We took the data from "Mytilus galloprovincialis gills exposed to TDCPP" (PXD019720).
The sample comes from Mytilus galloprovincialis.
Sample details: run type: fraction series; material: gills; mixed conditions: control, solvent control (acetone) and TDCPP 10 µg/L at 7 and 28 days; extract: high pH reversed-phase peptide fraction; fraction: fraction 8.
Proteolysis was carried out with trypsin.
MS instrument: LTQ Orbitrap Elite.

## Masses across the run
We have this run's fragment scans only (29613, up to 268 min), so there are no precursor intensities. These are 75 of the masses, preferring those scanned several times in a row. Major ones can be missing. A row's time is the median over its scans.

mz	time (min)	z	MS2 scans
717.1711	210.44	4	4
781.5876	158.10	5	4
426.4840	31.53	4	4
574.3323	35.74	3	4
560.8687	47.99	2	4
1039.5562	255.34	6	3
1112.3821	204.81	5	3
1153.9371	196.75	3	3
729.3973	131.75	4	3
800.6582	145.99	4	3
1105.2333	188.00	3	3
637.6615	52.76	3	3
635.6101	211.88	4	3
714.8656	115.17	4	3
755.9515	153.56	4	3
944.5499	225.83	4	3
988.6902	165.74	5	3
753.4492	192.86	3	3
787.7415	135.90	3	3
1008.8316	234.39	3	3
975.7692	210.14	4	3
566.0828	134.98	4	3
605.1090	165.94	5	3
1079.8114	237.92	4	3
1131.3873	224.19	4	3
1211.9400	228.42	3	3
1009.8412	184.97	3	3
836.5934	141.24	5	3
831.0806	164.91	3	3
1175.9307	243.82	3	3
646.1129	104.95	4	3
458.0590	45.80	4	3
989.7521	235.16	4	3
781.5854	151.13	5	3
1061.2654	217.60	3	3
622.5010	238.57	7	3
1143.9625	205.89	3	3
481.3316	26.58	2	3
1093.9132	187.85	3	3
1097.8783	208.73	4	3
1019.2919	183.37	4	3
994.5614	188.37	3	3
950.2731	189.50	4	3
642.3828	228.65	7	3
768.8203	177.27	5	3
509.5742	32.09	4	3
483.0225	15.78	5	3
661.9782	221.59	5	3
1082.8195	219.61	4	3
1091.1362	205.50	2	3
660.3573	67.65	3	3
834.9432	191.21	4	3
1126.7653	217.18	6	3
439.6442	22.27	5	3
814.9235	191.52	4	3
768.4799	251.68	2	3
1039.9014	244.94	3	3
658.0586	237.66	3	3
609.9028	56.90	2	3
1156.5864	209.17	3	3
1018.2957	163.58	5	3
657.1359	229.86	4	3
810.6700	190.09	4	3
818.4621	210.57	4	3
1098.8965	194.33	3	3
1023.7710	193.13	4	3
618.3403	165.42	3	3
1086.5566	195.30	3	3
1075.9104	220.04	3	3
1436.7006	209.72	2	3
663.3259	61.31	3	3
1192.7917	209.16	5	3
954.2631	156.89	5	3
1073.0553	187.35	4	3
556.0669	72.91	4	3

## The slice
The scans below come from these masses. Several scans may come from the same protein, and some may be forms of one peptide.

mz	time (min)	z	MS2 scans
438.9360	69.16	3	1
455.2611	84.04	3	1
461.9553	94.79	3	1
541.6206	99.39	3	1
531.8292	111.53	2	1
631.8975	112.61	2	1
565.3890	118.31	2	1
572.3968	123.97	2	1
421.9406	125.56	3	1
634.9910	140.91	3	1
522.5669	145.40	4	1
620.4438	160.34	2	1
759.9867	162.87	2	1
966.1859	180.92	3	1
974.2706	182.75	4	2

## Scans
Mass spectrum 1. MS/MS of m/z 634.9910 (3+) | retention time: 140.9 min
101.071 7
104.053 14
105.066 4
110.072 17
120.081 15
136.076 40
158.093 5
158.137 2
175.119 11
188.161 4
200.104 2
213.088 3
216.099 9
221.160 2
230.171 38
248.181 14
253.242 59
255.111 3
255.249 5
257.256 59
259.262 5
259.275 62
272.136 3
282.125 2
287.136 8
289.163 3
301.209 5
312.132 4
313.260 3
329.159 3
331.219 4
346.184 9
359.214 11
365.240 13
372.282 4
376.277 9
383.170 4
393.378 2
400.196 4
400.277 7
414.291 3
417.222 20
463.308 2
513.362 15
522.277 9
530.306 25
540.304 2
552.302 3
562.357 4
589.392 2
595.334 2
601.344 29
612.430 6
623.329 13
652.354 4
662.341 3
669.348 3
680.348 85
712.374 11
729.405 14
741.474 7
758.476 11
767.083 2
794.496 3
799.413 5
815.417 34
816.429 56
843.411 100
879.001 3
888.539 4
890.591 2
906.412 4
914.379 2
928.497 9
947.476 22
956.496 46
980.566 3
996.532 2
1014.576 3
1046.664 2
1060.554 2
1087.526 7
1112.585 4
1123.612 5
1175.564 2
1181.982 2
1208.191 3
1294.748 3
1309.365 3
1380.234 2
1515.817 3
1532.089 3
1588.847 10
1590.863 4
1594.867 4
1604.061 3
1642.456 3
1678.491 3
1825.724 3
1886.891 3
Proposed sequence: [+229.1629]-EYTGYLMSQAIAGNR (0.99)
Annotated peaks:
mz,ion
101.071,Q immonium
104.053,M immonium
136.076,Y immonium
158.093,y1-NH3
175.119,y1
200.104,internal QA
216.099,internal SQ
230.171,intact tag
272.136,y2-NH3
287.136,internal SQA
289.163,y2
329.159,y3-NH3
331.219,a1
346.184,y3
359.214,b1
400.196,y4-NH3
417.222,y4
522.277,b2
530.306,y5
595.334,a3
601.344,y6
623.329,b3
652.354,a4
662.341,b4-H2O
680.348,b4
712.374,y7-NH3
729.405,y7
799.413,y8-NH3
815.417,a5
816.429,y8
843.411,b5
928.497,a6
947.476,y9
956.496,b6
1060.554,y10

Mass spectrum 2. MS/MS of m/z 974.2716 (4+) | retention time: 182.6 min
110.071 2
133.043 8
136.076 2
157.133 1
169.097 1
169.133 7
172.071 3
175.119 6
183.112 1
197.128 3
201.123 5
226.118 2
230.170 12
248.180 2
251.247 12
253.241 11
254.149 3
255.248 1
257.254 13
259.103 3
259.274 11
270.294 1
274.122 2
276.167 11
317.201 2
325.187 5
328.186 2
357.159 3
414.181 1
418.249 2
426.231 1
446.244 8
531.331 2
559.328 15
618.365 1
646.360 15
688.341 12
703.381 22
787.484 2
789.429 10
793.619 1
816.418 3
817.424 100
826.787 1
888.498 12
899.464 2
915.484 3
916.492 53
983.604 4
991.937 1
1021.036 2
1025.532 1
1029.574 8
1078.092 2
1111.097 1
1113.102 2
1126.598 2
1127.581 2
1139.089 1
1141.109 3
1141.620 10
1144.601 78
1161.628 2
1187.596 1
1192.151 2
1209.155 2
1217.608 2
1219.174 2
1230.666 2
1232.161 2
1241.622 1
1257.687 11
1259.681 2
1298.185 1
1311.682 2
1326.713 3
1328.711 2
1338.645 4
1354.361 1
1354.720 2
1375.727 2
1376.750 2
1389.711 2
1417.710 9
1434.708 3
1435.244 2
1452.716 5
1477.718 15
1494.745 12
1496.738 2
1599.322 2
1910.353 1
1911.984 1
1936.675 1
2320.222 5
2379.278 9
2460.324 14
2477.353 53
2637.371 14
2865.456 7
Proposed sequence: [+229.1629]-SELSGNVIDLC[+57.0215]PVGALTSK[+229.1629]PYAFTARPWETR (0.99)
Annotated peaks:
mz,ion
133.043,C(cam) immonium
136.076,Y immonium
169.133,internal PV-CO
172.071,internal GN
175.119,y1
183.112,internal LS-H2O
197.128,internal PV
201.123,internal LS
230.170,intact tag
254.149,internal PVG
259.103,internal SGN
274.122,internal LC[+57.0215]
276.167,y2
317.201,b1
325.187,internal PVGA
328.186,internal VID
357.159,internal C[+57.0215]PV
414.181,internal C[+57.0215]PVG
418.249,a2
446.244,b2
531.331,a3
559.328,b3
618.365,a4
646.360,b4
688.341,y5
703.381,b5
789.429,a6
817.424,b6
888.498,a7
899.464,b7-NH3
915.484,y7
916.492,b7
1029.574,b8
1126.598,b9-H2O
1127.581,b9-NH3
1141.109,y18²⁺
1144.601,b9
1192.151,b19-NH3²⁺
1217.608,y10-NH3
1230.666,y20-NH3²⁺
1257.687,b10
1375.727,y22²⁺
1417.710,b11
1477.718,y12-NH3
1494.745,y12
2460.324,y20-NH3
2477.353,y20
2637.371,y21

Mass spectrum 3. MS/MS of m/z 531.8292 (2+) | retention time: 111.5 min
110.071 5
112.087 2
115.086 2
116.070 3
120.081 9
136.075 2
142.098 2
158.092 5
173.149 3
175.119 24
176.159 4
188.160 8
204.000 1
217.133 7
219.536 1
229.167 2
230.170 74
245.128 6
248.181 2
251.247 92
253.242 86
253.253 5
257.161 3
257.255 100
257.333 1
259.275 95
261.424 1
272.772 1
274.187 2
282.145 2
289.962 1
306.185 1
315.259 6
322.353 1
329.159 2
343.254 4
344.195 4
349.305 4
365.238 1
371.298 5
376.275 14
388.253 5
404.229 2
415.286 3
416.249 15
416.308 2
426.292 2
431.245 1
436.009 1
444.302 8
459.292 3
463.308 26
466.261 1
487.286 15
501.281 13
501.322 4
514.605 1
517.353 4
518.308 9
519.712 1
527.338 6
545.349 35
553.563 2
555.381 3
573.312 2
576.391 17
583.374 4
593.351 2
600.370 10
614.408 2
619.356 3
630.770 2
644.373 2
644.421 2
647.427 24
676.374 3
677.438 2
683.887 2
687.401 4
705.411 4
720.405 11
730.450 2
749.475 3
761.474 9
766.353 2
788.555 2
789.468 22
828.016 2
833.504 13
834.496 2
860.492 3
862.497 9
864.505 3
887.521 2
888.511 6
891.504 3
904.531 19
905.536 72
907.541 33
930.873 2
Proposed sequence: [+229.1629]-LTTPFVR (0.95)
Annotated peaks:
mz,ion
112.087,R-NH3 immonium
120.081,F immonium
158.092,y1-NH3
175.119,y1
230.170,intact tag
257.161,y2-NH3
274.187,y2
315.259,a1
343.254,b1
404.229,y3-NH3
416.308,a2
426.292,b2-H2O
444.302,b2
501.281,y4-NH3
517.353,a3
518.308,y4
527.338,b3-H2O
545.349,b3
619.356,y5
720.405,y6
761.474,a5
789.468,b5

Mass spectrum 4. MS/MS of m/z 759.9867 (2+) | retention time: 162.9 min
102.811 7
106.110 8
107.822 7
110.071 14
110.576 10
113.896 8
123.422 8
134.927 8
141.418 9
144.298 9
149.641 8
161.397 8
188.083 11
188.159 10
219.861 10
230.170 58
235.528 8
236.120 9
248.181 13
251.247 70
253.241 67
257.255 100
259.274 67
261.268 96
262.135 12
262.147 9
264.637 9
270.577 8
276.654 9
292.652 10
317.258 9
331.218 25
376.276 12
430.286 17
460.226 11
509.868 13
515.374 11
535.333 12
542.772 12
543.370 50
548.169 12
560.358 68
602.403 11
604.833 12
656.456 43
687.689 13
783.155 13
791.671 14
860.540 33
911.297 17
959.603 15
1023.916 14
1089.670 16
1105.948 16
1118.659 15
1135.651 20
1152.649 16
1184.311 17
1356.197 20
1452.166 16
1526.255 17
Proposed sequence: [+229.1629]-TVLIFGVPSK[+229.1629] (0.99)
Annotated peaks:
mz,ion
230.170,intact tag
331.218,b1
376.276,y1
430.286,b2
515.374,a3
543.370,b3
560.358,y3
656.456,b4
860.540,b6
959.603,b7
1089.670,y8

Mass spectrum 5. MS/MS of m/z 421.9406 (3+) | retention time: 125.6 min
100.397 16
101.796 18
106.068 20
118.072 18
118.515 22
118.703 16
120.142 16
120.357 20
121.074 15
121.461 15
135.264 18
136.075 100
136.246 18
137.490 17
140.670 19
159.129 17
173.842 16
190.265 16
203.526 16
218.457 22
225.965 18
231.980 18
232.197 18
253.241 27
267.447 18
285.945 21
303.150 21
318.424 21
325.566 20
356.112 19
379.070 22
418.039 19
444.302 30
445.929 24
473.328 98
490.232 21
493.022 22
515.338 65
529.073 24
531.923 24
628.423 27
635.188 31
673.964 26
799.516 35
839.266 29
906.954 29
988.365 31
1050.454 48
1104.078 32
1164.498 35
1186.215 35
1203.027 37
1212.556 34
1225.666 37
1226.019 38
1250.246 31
Proposed sequence: [+229.1629]-LTALYPK[+229.1629] (0.90)
Annotated peaks:
mz,ion
136.075,Y immonium
444.302,b2
473.328,y2
515.338,b3
628.423,b4

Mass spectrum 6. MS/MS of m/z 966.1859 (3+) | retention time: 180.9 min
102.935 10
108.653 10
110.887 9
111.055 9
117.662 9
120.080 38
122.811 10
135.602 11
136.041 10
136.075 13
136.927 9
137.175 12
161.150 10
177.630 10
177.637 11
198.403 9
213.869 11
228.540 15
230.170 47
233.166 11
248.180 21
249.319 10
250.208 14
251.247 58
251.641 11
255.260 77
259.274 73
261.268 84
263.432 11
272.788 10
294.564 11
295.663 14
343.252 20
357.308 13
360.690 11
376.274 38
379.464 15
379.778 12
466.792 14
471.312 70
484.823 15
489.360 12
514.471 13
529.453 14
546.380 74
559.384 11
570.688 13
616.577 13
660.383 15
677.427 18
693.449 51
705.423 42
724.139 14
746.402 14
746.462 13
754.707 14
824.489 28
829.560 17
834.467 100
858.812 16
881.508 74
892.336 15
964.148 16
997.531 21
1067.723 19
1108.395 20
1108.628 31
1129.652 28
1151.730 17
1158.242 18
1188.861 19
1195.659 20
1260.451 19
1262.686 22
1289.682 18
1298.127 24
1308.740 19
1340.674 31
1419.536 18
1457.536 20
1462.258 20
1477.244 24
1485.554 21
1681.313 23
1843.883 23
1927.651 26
Proposed sequence: [+229.1629]-LQPHEYQGGTFTISNLGMFGIK[+229.1629] (0.99)
Annotated peaks:
mz,ion
120.080,F immonium
136.075,Y immonium
230.170,intact tag
343.252,b1
376.274,y1
471.312,b2
489.360,y2
546.380,y3
677.427,a4
693.449,y4
705.423,b4
824.489,y5
834.467,b5
881.508,y6
997.531,b6
1108.628,y8
1195.659,y9
1308.740,y10
1340.674,b10

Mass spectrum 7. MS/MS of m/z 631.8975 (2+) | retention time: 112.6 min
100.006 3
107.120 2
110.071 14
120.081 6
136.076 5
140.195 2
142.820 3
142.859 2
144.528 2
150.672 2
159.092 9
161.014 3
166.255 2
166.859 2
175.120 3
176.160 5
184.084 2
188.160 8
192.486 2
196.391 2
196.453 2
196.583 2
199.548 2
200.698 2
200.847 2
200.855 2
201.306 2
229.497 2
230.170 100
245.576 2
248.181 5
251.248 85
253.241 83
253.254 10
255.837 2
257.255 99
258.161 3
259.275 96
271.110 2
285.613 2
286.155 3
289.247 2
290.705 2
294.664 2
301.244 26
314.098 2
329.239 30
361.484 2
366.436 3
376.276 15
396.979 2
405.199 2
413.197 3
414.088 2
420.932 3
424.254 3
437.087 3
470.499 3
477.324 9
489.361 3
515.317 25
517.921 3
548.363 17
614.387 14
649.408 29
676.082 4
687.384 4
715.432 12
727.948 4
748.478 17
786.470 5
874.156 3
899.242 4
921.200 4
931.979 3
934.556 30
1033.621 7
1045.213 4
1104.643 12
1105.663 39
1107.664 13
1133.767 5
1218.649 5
Proposed sequence: [+229.1629]-VWVTATK[+229.1629] (0.99)
Annotated peaks:
mz,ion
159.092,W immonium
230.170,intact tag
301.244,a1
329.239,b1
376.276,y1
477.324,y2
515.317,b2
548.363,y3
614.387,b3
649.408,y4
715.432,b4
748.478,y5
786.470,b5
934.556,y6

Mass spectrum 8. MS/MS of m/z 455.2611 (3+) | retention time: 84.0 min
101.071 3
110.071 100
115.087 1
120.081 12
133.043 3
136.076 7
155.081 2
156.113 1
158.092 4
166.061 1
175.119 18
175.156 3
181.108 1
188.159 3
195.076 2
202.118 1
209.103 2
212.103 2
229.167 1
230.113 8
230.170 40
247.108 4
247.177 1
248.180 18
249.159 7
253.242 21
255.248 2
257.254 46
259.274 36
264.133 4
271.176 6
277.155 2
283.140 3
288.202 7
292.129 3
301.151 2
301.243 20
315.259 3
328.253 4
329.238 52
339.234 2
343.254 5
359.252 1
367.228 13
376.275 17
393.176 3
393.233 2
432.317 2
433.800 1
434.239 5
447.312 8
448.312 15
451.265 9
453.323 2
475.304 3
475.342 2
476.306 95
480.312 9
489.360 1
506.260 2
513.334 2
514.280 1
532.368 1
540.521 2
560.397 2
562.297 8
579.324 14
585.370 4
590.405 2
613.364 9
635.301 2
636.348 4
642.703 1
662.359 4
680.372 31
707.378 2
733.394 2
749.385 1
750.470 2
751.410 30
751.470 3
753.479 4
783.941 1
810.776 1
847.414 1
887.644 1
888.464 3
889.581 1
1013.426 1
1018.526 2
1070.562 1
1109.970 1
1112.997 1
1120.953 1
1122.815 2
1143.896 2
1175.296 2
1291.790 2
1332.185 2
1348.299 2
Proposed sequence: [+229.1629]-VFHATQYIR (0.99)
Annotated peaks:
mz,ion
101.071,Q immonium
110.071,H immonium
120.081,F immonium
136.076,Y immonium
158.092,y1-NH3
175.119,y1
181.108,internal HA-CO
202.118,internal TQ-CO
209.103,internal HA
212.103,internal TQ-H2O
230.113,internal TQ
230.170,intact tag
249.159,internal YI-CO
264.133,internal QY-CO
271.176,y2-NH3
277.155,internal YI
283.140,internal ATQ-H2O
288.202,y2
292.129,internal QY
301.151,internal ATQ
301.243,a1
329.238,b1
393.176,internal TQY
393.233,b5²⁺
434.239,y3-NH3
448.312,a2
451.265,y3
476.306,b2
506.260,internal TQYI
562.297,y4-NH3
579.324,y4
585.370,a3
613.364,b3
662.359,y5-H2O
680.372,y5
733.394,y6-H2O
751.410,y6
888.464,y7

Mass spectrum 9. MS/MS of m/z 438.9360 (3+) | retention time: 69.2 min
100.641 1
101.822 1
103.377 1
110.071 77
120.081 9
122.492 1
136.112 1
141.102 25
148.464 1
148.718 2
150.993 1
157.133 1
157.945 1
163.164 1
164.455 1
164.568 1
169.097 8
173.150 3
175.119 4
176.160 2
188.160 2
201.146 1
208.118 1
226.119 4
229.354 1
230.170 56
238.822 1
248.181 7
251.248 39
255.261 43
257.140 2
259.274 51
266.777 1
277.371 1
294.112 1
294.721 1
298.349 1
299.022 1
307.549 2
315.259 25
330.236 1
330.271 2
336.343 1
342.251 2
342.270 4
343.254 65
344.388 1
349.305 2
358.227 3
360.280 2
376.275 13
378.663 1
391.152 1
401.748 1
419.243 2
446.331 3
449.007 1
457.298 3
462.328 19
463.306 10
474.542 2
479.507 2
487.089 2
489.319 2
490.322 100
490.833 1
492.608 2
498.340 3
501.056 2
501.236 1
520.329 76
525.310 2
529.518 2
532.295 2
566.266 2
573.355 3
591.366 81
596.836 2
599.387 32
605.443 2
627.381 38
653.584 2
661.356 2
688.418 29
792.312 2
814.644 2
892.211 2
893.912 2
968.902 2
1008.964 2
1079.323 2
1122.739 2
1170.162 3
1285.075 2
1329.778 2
Proposed sequence: [+229.1629]-IFHPAGSK[+229.1629] (0.99)
Annotated peaks:
mz,ion
110.071,H immonium
120.081,F immonium
141.102,internal PA-CO
169.097,internal PA
226.119,internal PAG
230.170,intact tag
315.259,a1
343.254,b1
376.275,y1
462.328,a2
463.306,y2
490.322,b2
520.329,y3
573.355,y4-H2O
591.366,y4
599.387,a3
627.381,b3
688.418,y5

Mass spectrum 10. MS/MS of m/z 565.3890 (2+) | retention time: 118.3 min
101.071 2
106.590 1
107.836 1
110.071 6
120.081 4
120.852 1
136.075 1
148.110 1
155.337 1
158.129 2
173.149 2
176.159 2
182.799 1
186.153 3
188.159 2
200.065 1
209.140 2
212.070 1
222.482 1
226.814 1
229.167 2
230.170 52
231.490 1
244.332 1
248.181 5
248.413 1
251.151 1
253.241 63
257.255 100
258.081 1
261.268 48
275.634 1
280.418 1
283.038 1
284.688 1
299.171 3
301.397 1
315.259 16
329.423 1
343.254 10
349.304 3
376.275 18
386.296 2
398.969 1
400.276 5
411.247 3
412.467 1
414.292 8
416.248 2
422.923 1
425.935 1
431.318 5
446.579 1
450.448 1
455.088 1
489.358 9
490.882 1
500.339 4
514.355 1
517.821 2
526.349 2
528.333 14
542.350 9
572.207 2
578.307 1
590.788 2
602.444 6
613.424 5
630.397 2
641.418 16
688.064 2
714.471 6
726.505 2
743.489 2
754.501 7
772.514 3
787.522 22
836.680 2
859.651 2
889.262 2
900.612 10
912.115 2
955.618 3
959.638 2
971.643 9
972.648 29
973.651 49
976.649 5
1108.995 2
Proposed sequence: not identified

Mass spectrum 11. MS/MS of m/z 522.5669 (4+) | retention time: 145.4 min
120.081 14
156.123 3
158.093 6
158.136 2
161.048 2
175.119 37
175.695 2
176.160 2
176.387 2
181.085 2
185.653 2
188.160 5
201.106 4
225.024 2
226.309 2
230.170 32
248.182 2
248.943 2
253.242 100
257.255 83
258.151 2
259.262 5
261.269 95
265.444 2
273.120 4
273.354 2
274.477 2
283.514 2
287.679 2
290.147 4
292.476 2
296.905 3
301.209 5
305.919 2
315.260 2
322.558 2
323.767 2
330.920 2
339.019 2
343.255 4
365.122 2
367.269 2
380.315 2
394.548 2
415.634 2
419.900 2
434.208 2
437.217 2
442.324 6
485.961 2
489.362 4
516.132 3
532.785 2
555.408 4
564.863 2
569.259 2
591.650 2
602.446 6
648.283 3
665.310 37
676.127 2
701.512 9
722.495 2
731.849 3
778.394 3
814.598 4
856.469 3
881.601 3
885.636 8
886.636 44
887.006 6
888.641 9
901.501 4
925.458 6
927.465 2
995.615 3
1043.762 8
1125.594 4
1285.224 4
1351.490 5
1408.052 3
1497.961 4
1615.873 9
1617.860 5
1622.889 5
Proposed sequence: [+229.1629]-AFK[+229.1629]K[+229.1629]FIPMFDR (0.99)
Annotated peaks:
mz,ion
120.081,F immonium
158.093,y1-NH3
175.119,y1
230.170,intact tag
273.120,y2-NH3
290.147,y2
301.209,b1
437.217,y3
648.283,y5-NH3
665.310,y5
778.394,y6
925.458,y7

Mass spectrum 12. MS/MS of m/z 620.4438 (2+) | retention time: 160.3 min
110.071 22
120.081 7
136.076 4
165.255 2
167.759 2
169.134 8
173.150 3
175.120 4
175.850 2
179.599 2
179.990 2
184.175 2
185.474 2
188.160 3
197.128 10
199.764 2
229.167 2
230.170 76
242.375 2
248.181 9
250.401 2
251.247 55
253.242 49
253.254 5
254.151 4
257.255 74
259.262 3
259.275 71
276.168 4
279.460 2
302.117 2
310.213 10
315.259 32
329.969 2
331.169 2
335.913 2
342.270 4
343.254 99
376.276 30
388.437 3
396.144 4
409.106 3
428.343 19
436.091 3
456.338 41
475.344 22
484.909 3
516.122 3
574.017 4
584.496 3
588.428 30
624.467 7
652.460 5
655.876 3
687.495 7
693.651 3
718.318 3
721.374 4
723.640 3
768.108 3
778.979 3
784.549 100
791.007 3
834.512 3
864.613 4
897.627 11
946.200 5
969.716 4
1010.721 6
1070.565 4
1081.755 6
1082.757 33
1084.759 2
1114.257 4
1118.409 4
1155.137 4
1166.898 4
Proposed sequence: [+229.1629]-LIPVLVK[+229.1629] (0.30) or [+229.1629]-LLPVIVK[+229.1629] (0.30) or [+229.1629]-IIPVLVK[+229.1629] (0.30)
Annotated peaks (first sequence):
mz,ion
169.134,internal PV-CO
197.128,internal PV
230.170,intact tag
310.213,internal IPV
315.259,a1
343.254,b1
376.276,y1
428.343,a2
456.338,b2
475.344,y2
588.428,y3
624.467,a4
652.460,b4
687.495,y4
784.549,y5
864.613,b6
897.627,y6

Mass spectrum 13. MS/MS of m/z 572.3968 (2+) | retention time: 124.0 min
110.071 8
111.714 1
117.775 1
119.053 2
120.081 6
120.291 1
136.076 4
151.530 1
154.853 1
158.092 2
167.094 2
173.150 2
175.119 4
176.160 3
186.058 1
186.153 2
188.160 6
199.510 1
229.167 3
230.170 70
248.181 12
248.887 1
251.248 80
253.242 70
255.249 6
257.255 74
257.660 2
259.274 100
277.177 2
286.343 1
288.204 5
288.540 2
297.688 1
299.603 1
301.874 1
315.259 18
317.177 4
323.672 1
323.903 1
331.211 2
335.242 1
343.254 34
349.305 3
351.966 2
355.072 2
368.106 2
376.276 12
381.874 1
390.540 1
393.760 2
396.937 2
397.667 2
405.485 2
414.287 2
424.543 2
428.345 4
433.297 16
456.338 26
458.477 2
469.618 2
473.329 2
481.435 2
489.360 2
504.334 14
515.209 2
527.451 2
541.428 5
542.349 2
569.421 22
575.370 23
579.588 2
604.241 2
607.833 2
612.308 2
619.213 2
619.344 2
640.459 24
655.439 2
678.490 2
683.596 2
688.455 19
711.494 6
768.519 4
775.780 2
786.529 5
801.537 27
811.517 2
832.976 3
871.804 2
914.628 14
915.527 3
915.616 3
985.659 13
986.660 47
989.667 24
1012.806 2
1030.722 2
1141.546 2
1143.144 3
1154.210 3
Proposed sequence: [+229.1629]-IILAAGK[+229.1629] (0.95)
Annotated peaks:
mz,ion
230.170,intact tag
315.259,a1
343.254,b1
376.276,y1
428.345,a2
433.297,y2
456.338,b2
504.334,y3
541.428,a3
569.421,b3
575.370,y4
640.459,b4
688.455,y5
711.494,b5
768.519,b6
801.537,y6

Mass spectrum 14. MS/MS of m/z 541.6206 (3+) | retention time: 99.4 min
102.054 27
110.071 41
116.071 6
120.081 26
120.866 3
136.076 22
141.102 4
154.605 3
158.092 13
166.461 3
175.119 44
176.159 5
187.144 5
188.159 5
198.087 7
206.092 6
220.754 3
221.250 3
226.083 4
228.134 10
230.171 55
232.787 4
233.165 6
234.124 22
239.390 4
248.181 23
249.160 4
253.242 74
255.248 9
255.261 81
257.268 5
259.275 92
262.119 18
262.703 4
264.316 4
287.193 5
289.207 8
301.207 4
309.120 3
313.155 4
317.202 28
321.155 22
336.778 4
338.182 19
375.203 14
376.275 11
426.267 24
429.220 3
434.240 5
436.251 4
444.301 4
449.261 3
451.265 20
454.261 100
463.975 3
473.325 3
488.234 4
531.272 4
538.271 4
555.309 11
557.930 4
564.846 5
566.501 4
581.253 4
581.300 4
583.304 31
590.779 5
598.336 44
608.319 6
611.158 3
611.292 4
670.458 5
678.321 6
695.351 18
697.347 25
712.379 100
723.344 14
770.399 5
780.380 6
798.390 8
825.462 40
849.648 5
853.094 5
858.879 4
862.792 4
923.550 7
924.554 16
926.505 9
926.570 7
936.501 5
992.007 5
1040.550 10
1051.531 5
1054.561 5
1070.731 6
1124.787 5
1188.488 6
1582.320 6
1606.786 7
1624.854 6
Proposed sequence: [+229.1629]-SHENTLNFLYR (0.99)
Annotated peaks:
mz,ion
102.054,E immonium
110.071,H immonium
120.081,F immonium
136.076,Y immonium
158.092,y1-NH3
175.119,y1
228.134,internal LN
230.171,intact tag
234.124,internal NF-CO
262.119,internal NF
289.207,a1
317.202,b1
321.155,y2-NH3
338.182,y2
375.203,internal LNF
426.267,a2
434.240,y3-NH3
436.251,b2-H2O
451.265,y3
454.261,b2
555.309,a3
583.304,b3
598.336,y4
695.351,y5-NH3
697.347,b4
712.379,y5
770.399,a5
780.380,b5-H2O
798.390,b5
825.462,y6
926.505,y7
1040.550,y8

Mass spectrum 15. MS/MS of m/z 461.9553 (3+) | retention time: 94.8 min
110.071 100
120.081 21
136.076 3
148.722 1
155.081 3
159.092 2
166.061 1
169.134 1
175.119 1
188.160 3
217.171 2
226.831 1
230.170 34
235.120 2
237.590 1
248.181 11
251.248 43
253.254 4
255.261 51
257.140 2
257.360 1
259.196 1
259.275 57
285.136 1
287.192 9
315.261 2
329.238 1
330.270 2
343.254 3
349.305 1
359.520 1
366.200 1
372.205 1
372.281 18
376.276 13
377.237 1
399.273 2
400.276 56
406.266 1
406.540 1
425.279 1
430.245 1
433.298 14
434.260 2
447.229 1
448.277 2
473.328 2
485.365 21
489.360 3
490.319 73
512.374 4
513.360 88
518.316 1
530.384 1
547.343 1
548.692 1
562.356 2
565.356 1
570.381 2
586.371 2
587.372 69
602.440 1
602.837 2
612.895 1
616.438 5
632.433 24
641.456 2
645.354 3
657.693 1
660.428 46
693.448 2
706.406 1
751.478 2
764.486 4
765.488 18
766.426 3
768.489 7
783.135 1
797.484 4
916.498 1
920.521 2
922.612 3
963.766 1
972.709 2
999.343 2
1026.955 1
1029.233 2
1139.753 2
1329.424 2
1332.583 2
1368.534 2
Proposed sequence: [+229.1629]-GLIFHPGGK[+229.1629] (0.99)
Annotated peaks:
mz,ion
110.071,H immonium
120.081,F immonium
155.081,internal PG
230.170,intact tag
235.120,internal HP
257.140,internal FH-CO
259.196,a1
285.136,internal FH
287.192,b1
372.281,a2
376.276,y1
400.276,b2
433.298,y2
485.365,a3
490.319,y3
513.360,b3
587.372,y4
632.433,a4
660.428,b4
797.484,b5

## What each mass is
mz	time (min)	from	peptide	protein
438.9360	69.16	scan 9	[+229.1629]-IFHPAGSK[+229.1629]	Acetyltransferase component of pyruvate dehydrogenase complex (A0A8B6D7A5)
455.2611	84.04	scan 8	[+229.1629]-VFHATQYIR	phenylalanine 4-monooxygenase (A0A8B6G0G5)
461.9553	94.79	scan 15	[+229.1629]-GLIFHPGGK[+229.1629]	Lissencephaly-1 homolog (A0A8B6GU85)
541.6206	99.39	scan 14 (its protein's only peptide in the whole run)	[+229.1629]-SHENTLNFLYR	EF-hand domain-containing protein (A0A8B6H0P3) (rests on one peptide)
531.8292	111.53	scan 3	[+229.1629]-LTTPFVR	NADH-ubiquinone oxidoreductase 75 kDa subunit, mitochondrial (A0A8B6H6W6)
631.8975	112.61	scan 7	[+229.1629]-VWVTATK[+229.1629]	Lissencephaly-1 homolog (A0A8B6GU85)
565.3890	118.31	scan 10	no label	-
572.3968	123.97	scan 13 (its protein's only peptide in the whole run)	[+229.1629]-IILAAGK[+229.1629]	Caspase family p20 domain-containing protein (A0A8B6HBJ8) (rests on one peptide)
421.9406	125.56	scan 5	[+229.1629]-LTALYPK[+229.1629]	phenylalanine 4-monooxygenase (A0A8B6G0G5)
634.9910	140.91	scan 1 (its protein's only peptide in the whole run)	[+229.1629]-EYTGYLMSQAIAGNR	Uncharacterized protein (A0A8B6FWD5) (rests on one peptide)
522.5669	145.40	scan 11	[+229.1629]-AFK[+229.1629]K[+229.1629]FIPMFDR	10 kDa heat shock protein, mitochondrial (A0A8B6GRZ3)
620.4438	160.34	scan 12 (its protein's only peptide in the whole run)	[+229.1629]-LIPVLVK[+229.1629] (I or L uncertain)	F5/8 type C domain-containing protein (A0A8B6F8D8) (rests on one peptide)
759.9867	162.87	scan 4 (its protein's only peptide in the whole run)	[+229.1629]-TVLIFGVPSK[+229.1629]	Delta-aminolevulinic acid dehydratase (A0A8B6CCB2) (rests on one peptide)
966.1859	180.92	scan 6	[+229.1629]-LQPHEYQGGTFTISNLGMFGIK[+229.1629]	Acetyltransferase component of pyruvate dehydrogenase complex (A0A8B6D7A5)
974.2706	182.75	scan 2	[+229.1629]-SELSGNVIDLC[+57.0215]PVGALTSK[+229.1629]PYAFTARPWETR	NADH-ubiquinone oxidoreductase 75 kDa subunit, mitochondrial (A0A8B6H6W6)

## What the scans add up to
- Scans 2 and 3: 2 peptides of NADH-ubiquinone oxidoreductase 75 kDa subunit, mitochondrial (MGAL_10B061494, A0A8B6H6W6). These scans cover residues 310-340 and 396-402 of its 816 residues.
- Scans 5 and 8: 2 peptides of phenylalanine 4-monooxygenase (MGAL_10B034355, A0A8B6G0G5). These scans cover residues 166-172 and 234-242 of its 428 residues.
- Scans 6 and 9: 2 peptides of Acetyltransferase component of pyruvate dehydrogenase complex (MGAL_10B087080, A0A8B6D7A5). These scans cover residues 124-131 and 406-427 of its 501 residues.
- Scans 7 and 15: 2 peptides of Lissencephaly-1 homolog (MGAL_10B066324, A0A8B6GU85). These scans cover residues 259-265 and 345-353 of its 412 residues.